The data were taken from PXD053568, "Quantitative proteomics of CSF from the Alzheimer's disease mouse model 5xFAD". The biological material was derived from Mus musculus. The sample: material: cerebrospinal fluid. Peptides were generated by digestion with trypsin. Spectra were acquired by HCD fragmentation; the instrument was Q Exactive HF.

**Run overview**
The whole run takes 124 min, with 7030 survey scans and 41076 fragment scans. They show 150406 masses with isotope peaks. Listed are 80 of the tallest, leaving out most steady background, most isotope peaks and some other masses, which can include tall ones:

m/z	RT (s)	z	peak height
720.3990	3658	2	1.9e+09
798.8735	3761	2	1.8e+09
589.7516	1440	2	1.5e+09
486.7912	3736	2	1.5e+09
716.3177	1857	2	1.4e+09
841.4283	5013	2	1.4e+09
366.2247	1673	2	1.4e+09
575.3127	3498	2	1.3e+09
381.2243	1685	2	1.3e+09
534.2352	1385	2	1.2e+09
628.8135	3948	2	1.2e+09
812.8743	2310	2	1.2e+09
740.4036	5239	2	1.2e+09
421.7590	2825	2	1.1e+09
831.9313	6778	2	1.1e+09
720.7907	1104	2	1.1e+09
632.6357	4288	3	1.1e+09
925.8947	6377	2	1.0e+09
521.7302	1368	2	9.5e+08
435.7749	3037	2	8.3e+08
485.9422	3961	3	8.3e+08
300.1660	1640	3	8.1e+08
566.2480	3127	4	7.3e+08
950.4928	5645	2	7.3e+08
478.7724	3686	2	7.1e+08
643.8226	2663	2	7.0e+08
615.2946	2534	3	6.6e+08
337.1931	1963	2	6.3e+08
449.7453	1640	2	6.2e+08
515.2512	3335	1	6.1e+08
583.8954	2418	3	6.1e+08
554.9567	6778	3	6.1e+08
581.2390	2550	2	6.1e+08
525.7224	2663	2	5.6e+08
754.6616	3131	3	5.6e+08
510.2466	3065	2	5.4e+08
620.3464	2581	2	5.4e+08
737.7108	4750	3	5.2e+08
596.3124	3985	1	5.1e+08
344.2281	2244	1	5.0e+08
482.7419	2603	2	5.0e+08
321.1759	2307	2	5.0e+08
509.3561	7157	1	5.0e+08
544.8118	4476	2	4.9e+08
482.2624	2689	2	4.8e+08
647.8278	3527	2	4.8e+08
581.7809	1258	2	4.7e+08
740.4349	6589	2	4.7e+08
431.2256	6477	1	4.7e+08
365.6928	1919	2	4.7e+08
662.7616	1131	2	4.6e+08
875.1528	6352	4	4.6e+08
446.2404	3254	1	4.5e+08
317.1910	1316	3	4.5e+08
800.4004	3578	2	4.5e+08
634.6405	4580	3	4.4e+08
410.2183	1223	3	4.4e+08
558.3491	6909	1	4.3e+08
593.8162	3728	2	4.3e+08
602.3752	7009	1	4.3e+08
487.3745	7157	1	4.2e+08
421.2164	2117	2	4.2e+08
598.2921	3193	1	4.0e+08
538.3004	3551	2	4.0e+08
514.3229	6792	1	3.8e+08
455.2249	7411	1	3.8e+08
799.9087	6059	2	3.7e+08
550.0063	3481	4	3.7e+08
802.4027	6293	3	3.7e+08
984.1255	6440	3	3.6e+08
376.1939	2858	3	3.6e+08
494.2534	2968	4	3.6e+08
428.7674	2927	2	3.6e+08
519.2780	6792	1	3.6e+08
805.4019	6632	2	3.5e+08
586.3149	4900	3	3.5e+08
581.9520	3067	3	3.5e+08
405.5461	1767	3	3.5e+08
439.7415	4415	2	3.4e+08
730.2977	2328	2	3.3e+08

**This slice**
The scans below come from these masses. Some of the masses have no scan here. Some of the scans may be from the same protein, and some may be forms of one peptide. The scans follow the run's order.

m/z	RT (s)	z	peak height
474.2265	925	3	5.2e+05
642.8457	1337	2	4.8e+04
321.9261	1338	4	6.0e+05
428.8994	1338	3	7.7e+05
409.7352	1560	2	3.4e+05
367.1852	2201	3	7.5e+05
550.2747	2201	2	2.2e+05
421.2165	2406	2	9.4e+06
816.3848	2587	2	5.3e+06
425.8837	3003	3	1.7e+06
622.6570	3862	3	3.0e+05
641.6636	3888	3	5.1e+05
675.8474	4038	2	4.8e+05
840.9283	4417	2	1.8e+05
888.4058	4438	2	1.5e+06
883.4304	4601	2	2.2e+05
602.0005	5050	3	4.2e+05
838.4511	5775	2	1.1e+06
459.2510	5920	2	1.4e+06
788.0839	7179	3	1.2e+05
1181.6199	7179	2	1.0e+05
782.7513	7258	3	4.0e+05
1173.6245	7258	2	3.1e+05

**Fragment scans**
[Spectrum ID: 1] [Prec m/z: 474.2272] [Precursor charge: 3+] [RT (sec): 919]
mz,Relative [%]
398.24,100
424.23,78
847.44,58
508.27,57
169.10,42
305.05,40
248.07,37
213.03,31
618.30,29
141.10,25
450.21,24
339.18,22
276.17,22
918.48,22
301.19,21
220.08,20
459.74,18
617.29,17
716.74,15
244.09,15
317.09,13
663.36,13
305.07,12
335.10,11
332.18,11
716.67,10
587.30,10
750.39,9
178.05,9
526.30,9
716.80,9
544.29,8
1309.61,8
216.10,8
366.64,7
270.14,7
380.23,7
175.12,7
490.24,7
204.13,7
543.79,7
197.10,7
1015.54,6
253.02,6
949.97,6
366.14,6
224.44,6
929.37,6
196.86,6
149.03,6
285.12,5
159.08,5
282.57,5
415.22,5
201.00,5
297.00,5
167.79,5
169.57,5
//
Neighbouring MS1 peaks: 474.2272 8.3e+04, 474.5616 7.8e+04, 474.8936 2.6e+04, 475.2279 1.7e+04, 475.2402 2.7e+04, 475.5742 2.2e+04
Best match: SC[Carbamidomethyl]SAPAPSHQPPGK (prob. 0.99)
Interpreted peaks:
204.13: y2
301.19: y3
398.24: y4
526.30: y5
663.36: y6
332.18: y6^2+
750.39: y7
847.44: y8
424.23: y8^2+
918.48: y9
459.74: y9^2+
1015.54: y10
508.27: y10^2+
543.79: y11^2+
587.30: y12^2+
248.07: b2
335.10: b3
380.23: y4-H2O
415.22: y8-H2O^2+
317.09: b3-H2O
220.08: a2
141.10: int(AP-CO)
159.08: int(SA)
169.10: int(AP)
450.21: int(PSHQ)
490.24: int(PAPSH)
618.30: int(PAPSHQ)
544.29: y11^2+ isotope

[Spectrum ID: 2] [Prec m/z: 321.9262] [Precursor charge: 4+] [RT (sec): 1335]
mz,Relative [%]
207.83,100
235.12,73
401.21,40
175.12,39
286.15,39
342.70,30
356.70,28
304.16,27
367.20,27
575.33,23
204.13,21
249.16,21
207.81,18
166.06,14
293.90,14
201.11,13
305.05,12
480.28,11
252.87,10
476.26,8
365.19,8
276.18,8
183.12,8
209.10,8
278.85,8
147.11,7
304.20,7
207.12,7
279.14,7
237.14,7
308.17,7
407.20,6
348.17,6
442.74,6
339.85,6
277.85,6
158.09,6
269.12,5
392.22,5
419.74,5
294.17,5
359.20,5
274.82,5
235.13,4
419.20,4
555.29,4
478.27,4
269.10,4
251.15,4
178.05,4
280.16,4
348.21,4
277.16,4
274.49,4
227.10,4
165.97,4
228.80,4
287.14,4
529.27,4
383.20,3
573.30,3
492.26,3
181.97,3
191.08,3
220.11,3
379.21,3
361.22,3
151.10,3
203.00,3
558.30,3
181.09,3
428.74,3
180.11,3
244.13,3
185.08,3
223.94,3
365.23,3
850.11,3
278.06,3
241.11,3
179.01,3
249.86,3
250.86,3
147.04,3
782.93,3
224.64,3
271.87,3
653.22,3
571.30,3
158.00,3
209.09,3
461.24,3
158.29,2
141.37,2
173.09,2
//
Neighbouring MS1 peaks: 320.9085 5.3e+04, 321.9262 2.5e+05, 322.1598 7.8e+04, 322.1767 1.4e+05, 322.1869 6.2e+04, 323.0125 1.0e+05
Best match: PHLQVHATPER (prob. 0.99)
Interpreted peaks:
175.12: y1
304.16: y2
401.21: y3
201.11: y3^2+
573.30: y5
235.12: b2
348.21: b3
476.26: b4
575.33: b5
356.70: b6^2+
392.22: b7^2+
442.74: b8^2+
158.09: y1-NH3
286.15: y2-H2O
287.14: y2-NH3
383.20: y3-H2O
555.29: y5-H2O
558.30: b5-NH3
207.12: a2
308.17: int(VHA)
365.19: int(QVH)
379.21: int(HLQ)
407.20: int(HATP)
478.27: int(HLQV)

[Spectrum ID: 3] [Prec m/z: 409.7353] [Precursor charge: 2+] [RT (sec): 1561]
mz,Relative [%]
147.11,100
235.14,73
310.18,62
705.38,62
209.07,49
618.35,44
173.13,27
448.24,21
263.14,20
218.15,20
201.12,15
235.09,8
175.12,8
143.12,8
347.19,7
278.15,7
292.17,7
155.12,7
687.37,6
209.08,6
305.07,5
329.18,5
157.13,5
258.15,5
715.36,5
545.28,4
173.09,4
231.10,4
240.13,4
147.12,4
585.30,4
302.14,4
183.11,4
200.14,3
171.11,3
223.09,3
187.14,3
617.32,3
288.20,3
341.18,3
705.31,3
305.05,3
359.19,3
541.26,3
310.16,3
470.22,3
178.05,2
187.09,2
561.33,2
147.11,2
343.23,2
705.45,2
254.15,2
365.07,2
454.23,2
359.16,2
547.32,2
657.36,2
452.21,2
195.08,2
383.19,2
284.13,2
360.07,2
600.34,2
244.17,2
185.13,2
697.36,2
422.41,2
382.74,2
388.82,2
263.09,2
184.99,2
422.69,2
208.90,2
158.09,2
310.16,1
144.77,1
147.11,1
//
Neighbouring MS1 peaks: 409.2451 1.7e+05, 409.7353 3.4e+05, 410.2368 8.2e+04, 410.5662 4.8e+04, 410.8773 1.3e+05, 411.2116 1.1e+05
Best match: LSGITEAK (prob. 0.99)
Interpreted peaks:
147.11: y1
218.15: y2
347.19: y3
448.24: y4
561.33: y5
618.35: y6
705.38: y7
201.12: b2
258.15: b3
200.14: y2-H2O
329.18: y3-H2O
600.34: y6-H2O
687.37: y7-H2O
183.11: b2-H2O
240.13: b3-H2O
173.13: a2
143.12: int(GI-CO)
171.11: int(GI)
231.10: int(TE)
284.13: int(TEA-H2O)
302.14: int(TEA)
359.19: int(SGIT)

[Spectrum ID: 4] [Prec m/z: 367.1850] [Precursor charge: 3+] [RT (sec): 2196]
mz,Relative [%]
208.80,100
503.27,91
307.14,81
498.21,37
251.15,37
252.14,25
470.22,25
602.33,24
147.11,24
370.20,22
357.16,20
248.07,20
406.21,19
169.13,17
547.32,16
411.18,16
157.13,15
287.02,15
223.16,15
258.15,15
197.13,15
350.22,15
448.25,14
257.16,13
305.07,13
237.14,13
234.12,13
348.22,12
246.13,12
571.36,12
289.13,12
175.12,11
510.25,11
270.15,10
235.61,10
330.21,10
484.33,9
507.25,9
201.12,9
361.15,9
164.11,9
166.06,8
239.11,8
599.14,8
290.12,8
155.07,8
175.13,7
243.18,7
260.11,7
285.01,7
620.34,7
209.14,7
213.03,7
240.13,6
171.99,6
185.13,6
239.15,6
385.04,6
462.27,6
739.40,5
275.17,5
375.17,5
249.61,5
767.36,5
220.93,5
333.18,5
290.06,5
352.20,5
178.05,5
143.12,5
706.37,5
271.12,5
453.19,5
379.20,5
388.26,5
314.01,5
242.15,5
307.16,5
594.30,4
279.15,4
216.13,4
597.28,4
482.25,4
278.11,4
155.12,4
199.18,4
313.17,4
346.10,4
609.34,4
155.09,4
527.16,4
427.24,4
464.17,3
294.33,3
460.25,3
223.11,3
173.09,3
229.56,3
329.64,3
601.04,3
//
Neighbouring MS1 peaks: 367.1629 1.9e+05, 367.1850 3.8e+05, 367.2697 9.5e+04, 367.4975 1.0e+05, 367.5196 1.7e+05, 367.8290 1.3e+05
Best match: SC[Carbamidomethyl]LHVPVC[Carbamidomethyl]K (prob. 0.99)
Interpreted peaks:
147.11: y1
307.14: y2
406.21: y3
503.27: y4
252.14: y4^2+
602.33: y5
739.40: y6
370.20: y6^2+
248.07: b2
361.15: b3
498.21: b4
249.61: b4^2+
597.28: b5
289.13: y2-H2O
290.12: y2-NH3
470.22: a4
350.22: int(LHV)
357.16: int(PVC[Carbamidomethyl])
411.18: int(C[Carbamidomethyl]LH)
510.25: int(C[Carbamidomethyl]LHV)

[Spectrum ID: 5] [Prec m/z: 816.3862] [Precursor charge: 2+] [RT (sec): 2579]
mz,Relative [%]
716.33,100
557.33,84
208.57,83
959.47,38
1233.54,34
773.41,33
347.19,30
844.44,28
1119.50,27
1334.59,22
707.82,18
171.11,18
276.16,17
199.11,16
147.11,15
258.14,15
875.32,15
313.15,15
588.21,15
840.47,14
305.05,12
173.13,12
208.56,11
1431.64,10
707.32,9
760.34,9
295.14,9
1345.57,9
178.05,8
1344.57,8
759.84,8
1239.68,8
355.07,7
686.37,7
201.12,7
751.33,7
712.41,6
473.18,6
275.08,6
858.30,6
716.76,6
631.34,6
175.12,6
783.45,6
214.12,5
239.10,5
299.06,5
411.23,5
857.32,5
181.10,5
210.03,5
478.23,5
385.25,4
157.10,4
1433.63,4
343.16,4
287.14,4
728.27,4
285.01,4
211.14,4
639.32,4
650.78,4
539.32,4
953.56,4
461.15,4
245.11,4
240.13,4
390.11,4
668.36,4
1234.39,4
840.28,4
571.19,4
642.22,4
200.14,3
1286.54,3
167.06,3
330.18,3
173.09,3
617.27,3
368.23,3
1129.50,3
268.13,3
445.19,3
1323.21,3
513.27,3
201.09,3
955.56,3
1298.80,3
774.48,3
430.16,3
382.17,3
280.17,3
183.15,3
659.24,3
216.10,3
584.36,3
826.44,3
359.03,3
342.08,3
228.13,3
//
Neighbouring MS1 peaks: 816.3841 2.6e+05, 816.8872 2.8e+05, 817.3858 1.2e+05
Best match: LSPTNC[Carbamidomethyl]DASEPLAEK (prob. 0.99)
Interpreted peaks:
147.11: y1
276.16: y2
347.19: y3
557.33: y5
686.37: y6
773.41: y7
844.44: y8
959.47: y9
1119.50: y10
1233.54: y11
617.27: y11^2+
1334.59: y12
1431.64: y13
716.33: y13^2+
759.84: y14^2+
201.12: b2
513.27: b5
258.14: y2-H2O
539.32: y5-H2O
668.36: y6-H2O
826.44: y8-H2O
707.32: y13-H2O^2+
707.82: y13-NH3^2+
751.33: y14-NH3^2+
280.17: b3-H2O
173.13: a2
171.11: int(PT-CO)
173.09: int(AE-CO)
181.10: int(PT-H2O)
183.15: int(PL-CO)
199.11: int(PT)
201.09: int(AE)
211.14: int(PL)
216.10: int(TN)
275.08: int(NC[Carbamidomethyl])
295.14: int(PTN-H2O)
313.15: int(PTN)
390.11: int(NC[Carbamidomethyl]D)
411.23: int(EPLA)
461.15: int(NC[Carbamidomethyl]DA)
473.18: int(PTNC[Carbamidomethyl])
588.21: int(PTNC[Carbamidomethyl]D)
659.24: int(PTNC[Carbamidomethyl]DA)
760.34: y14^2+ isotope

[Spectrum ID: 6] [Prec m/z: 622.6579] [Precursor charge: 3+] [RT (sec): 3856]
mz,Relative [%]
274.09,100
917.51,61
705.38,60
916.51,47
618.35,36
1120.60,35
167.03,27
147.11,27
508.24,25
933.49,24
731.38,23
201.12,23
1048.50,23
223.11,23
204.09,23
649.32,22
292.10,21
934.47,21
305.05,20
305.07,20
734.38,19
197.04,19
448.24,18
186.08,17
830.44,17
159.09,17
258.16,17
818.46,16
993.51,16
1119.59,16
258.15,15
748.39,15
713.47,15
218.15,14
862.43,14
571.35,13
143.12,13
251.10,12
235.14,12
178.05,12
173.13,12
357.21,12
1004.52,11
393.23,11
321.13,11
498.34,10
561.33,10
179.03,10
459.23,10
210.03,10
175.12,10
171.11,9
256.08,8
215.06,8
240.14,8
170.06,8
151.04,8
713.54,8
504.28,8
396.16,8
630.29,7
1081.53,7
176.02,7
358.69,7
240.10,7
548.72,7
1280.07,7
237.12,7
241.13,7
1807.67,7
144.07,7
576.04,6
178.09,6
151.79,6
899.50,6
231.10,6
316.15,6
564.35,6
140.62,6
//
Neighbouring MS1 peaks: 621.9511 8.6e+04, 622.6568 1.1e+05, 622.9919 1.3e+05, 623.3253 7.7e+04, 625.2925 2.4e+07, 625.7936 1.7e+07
Against scan 3, this peptide measures about 1047.50 Da heavier. Recurring here: scan 3's y1, y2, y4, y5, y6 and y7.
Best match: KEVFTEQADLSGITEAK (prob. 0.99)
Interpreted peaks:
147.11: y1
218.15: y2
448.24: y4
561.33: y5
618.35: y6
705.38: y7
818.46: y8
933.49: y9
1004.52: y10
258.15: b2
357.21: b3
504.28: b4
734.38: b6
862.43: b7
1048.50: b9
201.12: y2-NH3
240.14: b2-H2O
358.69: b6-H2O^2+
316.15: int(DLS)

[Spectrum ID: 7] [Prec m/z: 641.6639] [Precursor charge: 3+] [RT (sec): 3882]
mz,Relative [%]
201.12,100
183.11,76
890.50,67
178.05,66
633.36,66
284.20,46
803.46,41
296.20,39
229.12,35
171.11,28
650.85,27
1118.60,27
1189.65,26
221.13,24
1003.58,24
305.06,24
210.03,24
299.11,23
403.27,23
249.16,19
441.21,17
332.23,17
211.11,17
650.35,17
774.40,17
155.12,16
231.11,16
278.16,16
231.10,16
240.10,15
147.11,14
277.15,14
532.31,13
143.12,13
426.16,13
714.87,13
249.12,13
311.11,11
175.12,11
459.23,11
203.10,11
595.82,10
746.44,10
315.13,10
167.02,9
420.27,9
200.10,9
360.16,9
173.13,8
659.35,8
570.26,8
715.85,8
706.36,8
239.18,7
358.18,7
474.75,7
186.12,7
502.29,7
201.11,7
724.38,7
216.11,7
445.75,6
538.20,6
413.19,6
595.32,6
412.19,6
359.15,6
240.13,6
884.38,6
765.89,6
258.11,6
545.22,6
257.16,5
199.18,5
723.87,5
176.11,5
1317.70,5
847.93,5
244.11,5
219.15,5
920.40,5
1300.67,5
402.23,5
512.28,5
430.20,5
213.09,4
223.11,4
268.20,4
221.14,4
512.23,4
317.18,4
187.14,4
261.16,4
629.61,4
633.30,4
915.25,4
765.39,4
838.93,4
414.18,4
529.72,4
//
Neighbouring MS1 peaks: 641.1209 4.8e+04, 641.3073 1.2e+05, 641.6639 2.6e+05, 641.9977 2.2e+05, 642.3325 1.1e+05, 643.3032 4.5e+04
Best match: EVFTEQADLSGITEAK[Carbamidomethyl]K (prob. 0.85)
Interpreted peaks:
147.11: y1
332.23: y2
403.27: y3
532.31: y4
633.36: y5
317.18: y5^2+
746.44: y6
803.46: y7
402.23: y7^2+
890.50: y8
445.75: y8^2+
1003.58: y9
502.29: y9^2+
1118.60: y10
1189.65: y11
595.32: y11^2+
1317.70: y12
659.35: y12^2+
723.87: y13^2+
774.40: y14^2+
847.93: y15^2+
229.12: b2
920.40: b8
1300.67: y12-NH3
650.35: y12-H2O^2+
650.85: y12-NH3^2+
714.87: y13-H2O^2+
765.39: y14-H2O^2+
765.89: y14-NH3^2+
838.93: y15-H2O^2+
211.11: b2-H2O
358.18: b3-H2O
459.23: b4-H2O
201.12: a2
143.12: int(GI-CO)
171.11: int(GI)
200.10: int(QA)
203.10: int(TE-CO)
213.09: int(TE-H2O)
221.13: int(FT-CO)
231.10: int(TE)
231.11: int(FT-H2O)
240.10: int(EQ-H2O)
249.12: int(FT)
257.16: int(AK[Carbamidomethyl])
258.11: int(EQ)
315.13: int(QAD)
359.15: int(TEQ)
430.20: int(TEQA)
724.38: y13^2+ isotope

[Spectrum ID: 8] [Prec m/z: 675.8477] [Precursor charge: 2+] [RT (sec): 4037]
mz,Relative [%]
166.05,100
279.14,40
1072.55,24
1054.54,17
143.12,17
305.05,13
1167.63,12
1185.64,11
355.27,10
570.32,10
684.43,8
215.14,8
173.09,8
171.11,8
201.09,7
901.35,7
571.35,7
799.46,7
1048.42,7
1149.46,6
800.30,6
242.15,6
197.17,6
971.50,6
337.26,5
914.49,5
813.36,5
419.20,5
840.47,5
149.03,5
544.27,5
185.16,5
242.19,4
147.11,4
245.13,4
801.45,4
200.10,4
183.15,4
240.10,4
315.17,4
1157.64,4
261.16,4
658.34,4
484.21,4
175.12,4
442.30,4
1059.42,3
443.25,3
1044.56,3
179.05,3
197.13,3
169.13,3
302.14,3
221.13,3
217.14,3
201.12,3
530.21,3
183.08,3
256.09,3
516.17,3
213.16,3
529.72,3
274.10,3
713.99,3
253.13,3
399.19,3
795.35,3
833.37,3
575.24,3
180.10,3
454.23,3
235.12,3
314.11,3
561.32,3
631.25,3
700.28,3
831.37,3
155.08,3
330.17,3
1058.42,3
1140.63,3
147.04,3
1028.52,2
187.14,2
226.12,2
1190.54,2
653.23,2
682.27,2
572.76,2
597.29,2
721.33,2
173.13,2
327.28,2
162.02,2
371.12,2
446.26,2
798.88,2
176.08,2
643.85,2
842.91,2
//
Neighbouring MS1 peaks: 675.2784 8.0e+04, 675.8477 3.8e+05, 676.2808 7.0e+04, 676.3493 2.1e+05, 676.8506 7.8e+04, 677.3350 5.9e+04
Best match: KLISELDDGTLM[Oxidation] (prob. 0.99)
Interpreted peaks:
166.05: y1
279.14: y2
242.19: b2
355.27: b3
442.30: b4
571.35: b5
684.43: b6
799.46: b7
914.49: b8
971.50: b9
1072.55: b10
1185.64: b11
215.14: y2-CH4SO
419.20: y4-H2O
337.26: b3-H2O
1054.54: b10-H2O
1167.63: b11-H2O
327.28: a3
1044.56: a10
1157.64: a11
643.85: p-CH4SO^2+
173.13: int(IS-CO)
201.12: int(IS)
256.09: int(DGT-H2O)
274.10: int(DGT)
330.17: int(ISE)
443.25: int(LISE)

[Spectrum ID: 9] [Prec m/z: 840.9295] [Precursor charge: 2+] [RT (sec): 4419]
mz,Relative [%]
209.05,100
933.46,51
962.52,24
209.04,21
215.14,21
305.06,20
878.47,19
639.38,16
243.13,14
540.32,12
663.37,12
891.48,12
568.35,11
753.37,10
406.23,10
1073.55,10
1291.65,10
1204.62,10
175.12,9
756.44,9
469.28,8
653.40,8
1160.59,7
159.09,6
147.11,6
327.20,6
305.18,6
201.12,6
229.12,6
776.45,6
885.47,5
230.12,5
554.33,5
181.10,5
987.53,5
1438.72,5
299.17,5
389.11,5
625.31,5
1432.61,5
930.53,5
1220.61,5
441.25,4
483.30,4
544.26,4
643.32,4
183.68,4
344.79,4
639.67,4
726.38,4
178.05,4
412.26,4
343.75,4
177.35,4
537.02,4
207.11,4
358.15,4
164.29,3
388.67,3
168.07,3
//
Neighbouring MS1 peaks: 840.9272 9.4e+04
Best match: EIFSNQADLSGITGTK (prob. 0.99)
Interpreted peaks:
147.11: y1
305.18: y3
406.23: y4
663.37: y7
776.45: y8
891.48: y9
962.52: y10
1204.62: y12
1291.65: y13
1438.72: y14
243.13: b2
1073.55: y11-NH3
215.14: a2

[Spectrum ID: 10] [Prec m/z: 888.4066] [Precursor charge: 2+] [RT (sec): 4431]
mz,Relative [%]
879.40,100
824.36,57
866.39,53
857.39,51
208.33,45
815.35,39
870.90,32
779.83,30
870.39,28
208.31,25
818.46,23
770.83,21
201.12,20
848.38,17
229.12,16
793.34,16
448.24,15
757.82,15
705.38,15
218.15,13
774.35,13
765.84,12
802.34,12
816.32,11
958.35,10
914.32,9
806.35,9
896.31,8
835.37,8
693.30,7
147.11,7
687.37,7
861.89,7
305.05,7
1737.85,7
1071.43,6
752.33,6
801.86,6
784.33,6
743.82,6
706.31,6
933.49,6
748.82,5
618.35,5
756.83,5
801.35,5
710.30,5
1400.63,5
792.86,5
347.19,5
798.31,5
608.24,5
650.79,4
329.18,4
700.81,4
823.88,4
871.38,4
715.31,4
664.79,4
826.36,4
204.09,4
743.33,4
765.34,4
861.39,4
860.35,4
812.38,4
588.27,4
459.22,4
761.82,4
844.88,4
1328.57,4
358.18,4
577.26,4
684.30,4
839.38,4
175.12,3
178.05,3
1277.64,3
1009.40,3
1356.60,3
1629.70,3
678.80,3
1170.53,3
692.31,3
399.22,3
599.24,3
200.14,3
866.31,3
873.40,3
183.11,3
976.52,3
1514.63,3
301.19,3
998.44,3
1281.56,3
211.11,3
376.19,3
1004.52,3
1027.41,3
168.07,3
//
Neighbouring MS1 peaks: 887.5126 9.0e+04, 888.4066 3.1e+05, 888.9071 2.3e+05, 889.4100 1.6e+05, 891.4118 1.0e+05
Best match: no peptide assigned

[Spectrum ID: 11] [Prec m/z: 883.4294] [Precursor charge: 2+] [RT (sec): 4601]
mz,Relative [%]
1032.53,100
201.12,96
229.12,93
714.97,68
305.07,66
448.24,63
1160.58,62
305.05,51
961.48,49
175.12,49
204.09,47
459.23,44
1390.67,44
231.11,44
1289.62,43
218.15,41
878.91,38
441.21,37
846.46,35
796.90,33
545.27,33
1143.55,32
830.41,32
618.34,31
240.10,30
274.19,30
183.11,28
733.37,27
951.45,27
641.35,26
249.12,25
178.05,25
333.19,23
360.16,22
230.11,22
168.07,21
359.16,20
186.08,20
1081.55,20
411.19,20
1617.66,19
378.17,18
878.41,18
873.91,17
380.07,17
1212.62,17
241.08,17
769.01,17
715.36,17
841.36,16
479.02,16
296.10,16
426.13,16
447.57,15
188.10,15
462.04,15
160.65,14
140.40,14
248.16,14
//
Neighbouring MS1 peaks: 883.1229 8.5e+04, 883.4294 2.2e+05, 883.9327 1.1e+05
Compared with scan 6, this peptide measures about 100.11 Da lighter. Shared peaks include scan 6's y2, y4 and y6.
Best match: EVFTEQADLS[Formyl]GITEAK (prob. 0.90)
Interpreted peaks:
218.15: y2
448.24: y4
618.34: y6
733.37: y7
846.46: y8
961.48: y9
1032.53: y10
1160.58: y11
1289.62: y12
1390.67: y13
229.12: b2
715.36: y7-H2O
1143.55: y11-NH3
459.23: b4-H2O
201.12: a2
231.11: int(FT-H2O)
249.12: int(FT)
359.16: int(TEQ)
360.16: int(FTE-H2O)
378.17: int(FTE)

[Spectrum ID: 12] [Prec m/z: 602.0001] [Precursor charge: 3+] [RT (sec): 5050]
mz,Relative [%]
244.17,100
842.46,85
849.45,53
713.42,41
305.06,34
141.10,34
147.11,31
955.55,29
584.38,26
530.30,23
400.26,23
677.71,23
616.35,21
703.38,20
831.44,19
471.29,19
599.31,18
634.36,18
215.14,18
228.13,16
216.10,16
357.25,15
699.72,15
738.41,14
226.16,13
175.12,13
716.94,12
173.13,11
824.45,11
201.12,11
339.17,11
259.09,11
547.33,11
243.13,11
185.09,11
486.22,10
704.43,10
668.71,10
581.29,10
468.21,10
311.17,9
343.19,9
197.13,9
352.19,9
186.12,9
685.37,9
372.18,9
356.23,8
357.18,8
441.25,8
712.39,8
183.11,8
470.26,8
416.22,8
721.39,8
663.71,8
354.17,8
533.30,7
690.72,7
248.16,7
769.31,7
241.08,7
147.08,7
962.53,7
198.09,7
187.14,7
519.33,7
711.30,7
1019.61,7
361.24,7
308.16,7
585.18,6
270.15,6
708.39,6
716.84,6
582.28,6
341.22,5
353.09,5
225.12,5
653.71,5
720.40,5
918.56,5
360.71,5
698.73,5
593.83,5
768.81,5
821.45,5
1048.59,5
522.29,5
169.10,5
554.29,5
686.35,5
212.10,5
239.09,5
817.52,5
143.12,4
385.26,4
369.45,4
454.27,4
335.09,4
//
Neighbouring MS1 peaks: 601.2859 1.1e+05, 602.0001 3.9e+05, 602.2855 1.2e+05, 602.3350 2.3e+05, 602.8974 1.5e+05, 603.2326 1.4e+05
Best match: [Carbamidomethyl]-KTLFSSQIEELNLPK (prob. 0.65) / K[Carbamidomethyl]TLFSSQIEELNLPK (prob. 0.20)
Interpreted peaks, assuming the first:
147.11: y1
244.17: y2
357.25: y3
471.29: y4
584.38: y5
713.42: y6
842.46: y7
955.55: y8
186.12: b1
400.26: b3
547.33: b4
634.36: b5
721.39: b6
849.45: b7
962.53: b8
226.16: y2-H2O
454.27: y4-NH3
824.45: y7-H2O
533.30: y9-H2O^2+
270.15: b2-NH3
530.30: b4-NH3
616.35: b5-H2O
703.38: b6-H2O
352.19: b6-H2O^2+
831.44: b7-H2O
416.22: b7-H2O^2+
519.33: a4
821.45: a7
187.14: int(TL-CO)
197.13: int(TL-H2O)
198.09: int(SQ-H2O)
215.14: int(TL)
216.10: int(SQ)
225.12: int(IE-H2O)
228.13: int(LN)
241.08: int(EE-H2O)
243.13: int(IE)
259.09: int(EE)
339.17: int(ELN-H2O)
341.22: int(LNL)
354.17: int(IEE-H2O)
357.18: int(ELN)
372.18: int(IEE)
470.26: int(ELNL)
486.22: int(EELN)

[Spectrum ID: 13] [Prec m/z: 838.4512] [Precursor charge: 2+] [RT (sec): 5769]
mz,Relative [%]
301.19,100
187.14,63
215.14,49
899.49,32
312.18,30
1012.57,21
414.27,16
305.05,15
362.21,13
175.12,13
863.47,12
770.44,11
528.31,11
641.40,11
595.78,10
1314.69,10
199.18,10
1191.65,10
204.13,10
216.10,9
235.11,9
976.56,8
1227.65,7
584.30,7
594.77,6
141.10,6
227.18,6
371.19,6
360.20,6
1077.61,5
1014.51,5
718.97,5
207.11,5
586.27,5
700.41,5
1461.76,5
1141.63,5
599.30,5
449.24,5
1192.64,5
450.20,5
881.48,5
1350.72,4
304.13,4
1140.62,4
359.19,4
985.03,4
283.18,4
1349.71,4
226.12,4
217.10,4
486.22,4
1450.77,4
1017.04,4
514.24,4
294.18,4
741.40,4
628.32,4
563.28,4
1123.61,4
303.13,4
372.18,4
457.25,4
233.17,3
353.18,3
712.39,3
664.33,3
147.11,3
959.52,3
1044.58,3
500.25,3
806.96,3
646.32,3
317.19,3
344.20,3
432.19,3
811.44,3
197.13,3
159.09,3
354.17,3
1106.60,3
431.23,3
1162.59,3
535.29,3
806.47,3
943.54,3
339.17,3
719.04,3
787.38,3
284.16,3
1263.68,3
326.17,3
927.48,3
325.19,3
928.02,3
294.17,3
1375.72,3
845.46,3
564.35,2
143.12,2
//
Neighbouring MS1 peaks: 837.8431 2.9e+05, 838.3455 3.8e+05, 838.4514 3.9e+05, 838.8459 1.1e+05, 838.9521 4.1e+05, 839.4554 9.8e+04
Best match: not identified

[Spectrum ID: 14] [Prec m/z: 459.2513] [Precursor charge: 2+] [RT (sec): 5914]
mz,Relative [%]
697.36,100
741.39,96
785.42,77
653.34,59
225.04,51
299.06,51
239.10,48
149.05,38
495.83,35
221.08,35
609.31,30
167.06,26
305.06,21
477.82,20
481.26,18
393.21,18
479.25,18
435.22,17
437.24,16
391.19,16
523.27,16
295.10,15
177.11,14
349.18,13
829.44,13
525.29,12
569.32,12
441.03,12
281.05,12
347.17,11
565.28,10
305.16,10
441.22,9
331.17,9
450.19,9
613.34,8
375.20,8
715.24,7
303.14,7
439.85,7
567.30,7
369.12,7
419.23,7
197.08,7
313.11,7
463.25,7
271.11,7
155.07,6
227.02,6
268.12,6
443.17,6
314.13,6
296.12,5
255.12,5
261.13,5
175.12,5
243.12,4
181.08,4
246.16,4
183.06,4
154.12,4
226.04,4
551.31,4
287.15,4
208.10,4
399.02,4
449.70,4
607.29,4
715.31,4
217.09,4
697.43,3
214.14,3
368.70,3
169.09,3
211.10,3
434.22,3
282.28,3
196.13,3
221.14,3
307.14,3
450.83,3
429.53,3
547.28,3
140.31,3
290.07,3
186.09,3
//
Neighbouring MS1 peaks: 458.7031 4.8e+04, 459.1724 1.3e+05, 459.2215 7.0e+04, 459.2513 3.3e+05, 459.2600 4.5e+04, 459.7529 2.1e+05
Best match: unidentified

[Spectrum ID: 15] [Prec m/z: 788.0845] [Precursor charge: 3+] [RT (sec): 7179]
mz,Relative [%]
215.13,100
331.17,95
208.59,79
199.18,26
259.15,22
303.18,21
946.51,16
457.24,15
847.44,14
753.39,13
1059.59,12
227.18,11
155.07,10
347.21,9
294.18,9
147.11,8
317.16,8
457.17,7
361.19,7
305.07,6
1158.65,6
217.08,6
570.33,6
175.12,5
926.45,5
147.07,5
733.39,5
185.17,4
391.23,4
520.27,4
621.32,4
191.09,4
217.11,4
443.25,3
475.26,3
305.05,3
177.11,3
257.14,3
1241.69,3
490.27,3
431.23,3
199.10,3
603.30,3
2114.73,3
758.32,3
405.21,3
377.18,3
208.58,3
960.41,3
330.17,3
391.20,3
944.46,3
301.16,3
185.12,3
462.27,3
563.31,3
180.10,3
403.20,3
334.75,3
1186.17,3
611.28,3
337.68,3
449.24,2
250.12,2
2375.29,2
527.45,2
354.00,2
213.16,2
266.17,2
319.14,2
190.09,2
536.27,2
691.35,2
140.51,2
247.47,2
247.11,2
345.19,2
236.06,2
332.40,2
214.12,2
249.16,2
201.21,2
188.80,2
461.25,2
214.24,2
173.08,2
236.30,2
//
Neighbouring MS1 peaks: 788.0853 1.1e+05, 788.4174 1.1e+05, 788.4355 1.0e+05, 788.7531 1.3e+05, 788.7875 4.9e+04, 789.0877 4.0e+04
Best match: LISELDDGTLM[Oxidation]VLVNYIYFK (prob. 0.99)
Interpreted peaks:
147.11: y1
294.18: y2
457.24: y3
570.33: y4
733.39: y5
847.44: y6
946.51: y7
1059.59: y8
1158.65: y9
227.18: b2
443.25: b4
944.46: b9
1241.69: y10-CH4SO
926.45: b9-H2O
199.18: a2

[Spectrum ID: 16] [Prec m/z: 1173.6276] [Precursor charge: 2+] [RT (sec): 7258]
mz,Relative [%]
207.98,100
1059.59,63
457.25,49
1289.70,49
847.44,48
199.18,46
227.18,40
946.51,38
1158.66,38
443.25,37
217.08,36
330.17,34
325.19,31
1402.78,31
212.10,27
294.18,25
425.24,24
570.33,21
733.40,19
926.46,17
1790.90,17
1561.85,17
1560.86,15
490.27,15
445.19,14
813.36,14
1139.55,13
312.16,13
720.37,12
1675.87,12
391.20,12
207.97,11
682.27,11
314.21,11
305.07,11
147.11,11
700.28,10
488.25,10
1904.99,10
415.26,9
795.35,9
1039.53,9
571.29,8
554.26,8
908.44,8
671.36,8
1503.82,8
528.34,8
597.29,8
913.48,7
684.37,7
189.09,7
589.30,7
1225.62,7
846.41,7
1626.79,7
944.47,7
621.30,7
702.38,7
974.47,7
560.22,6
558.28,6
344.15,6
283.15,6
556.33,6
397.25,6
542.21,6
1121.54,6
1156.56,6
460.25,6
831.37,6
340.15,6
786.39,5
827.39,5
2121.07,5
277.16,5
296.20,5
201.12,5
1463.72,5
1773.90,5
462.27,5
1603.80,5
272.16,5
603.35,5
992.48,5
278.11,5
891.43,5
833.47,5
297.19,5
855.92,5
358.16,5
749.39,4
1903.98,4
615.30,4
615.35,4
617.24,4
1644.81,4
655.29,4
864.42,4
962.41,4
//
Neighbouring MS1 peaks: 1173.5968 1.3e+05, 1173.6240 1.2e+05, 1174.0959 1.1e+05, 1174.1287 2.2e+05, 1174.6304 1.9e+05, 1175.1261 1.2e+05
Against scan 15, this peptide measures about 15.99 Da lighter. Recurring here: that scan's y2, y3, y4, y5, y6, y7, y8 and y9.
Best match: LISELDDGTLMVLVNYIYFK (prob. 0.99)
Interpreted peaks:
147.11: y1
294.18: y2
457.25: y3
570.33: y4
733.40: y5
847.44: y6
946.51: y7
1059.59: y8
1158.66: y9
1289.70: y10
1402.78: y11
1503.82: y12
1560.86: y13
1675.87: y14
1790.90: y15
1903.98: y16
227.18: b2
314.21: b3
443.25: b4
556.33: b5
671.36: b6
786.39: b7
277.16: y2-NH3
296.20: b3-H2O
425.24: b4-H2O
926.46: b9-H2O
1039.53: b10-H2O
199.18: a2
415.26: a4
528.34: a5
189.09: int(SE-CO)
201.12: int(IS)
217.08: int(SE)
272.16: int(GTL)
278.11: int(NY)
312.16: int(ISE-H2O)
330.17: int(ISE)
340.15: int(ELD-H2O)
344.15: int(LDD)
358.16: int(ELD)
391.20: int(NYI)
445.19: int(SELD)
490.27: int(LVNY)
554.26: int(NYIY)
1561.85: y13 isotope
1904.99: y16 isotope

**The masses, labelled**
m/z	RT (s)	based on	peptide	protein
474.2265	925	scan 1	SC[Carbamidomethyl]SAPAPSHQPPGK	Cfp
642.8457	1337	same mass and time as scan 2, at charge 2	PHLQVHATPER	Itih4
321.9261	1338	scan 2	PHLQVHATPER	Itih4
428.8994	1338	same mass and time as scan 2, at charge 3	PHLQVHATPER	Itih4
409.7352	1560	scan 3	LSGITEAK	a variant or close relative of Serpina3k
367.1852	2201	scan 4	SC[Carbamidomethyl]LHVPVC[Carbamidomethyl]K	Cfp
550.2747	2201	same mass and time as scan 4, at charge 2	SC[Carbamidomethyl]LHVPVC[Carbamidomethyl]K	Cfp
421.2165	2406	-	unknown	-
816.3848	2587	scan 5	LSPTNC[Carbamidomethyl]DASEPLAEK	Hrg
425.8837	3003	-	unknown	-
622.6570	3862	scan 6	KEVFTEQADLSGITEAK	a variant or close relative of Serpina3k
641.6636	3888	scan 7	EVFTEQADLSGITEAK[Carbamidomethyl]K	a variant or close relative of Serpina3k
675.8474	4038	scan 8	KLISELDDGTLM[Oxidation]	a variant or close relative of Serpina3k
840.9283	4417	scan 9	EIFSNQADLSGITGTK	a variant or close relative of Serpina3k
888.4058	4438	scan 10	unknown	-
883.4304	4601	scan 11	EVFTEQADLS[Formyl]GITEAK	a variant or close relative of Serpina3k
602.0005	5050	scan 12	[Carbamidomethyl]-KTLFSSQIEELNLPK (site uncertain)	a variant or close relative of Serpina3k
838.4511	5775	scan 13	unknown	-
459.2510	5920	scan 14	unknown	-
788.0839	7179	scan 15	LISELDDGTLM[Oxidation]VLVNYIYFK	a variant or close relative of Serpina3k
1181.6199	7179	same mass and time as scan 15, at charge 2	LISELDDGTLM[Oxidation]VLVNYIYFK	a variant or close relative of Serpina3k
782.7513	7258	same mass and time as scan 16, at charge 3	LISELDDGTLMVLVNYIYFK	a variant or close relative of Serpina3k
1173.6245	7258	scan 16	LISELDDGTLMVLVNYIYFK	a variant or close relative of Serpina3k

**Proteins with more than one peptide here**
- Scans 1 and 4: 2 peptides of Properdin (Cfp, P11680). These scans cover residues 219-232 and 449-457 of its 464 residues.
- Scans 3, 6, 7, 8, 9, 11, 12, 15 and 16: 8 peptides of Serine protease inhibitor A3K (Serpina3k, P07759) or of its close relatives.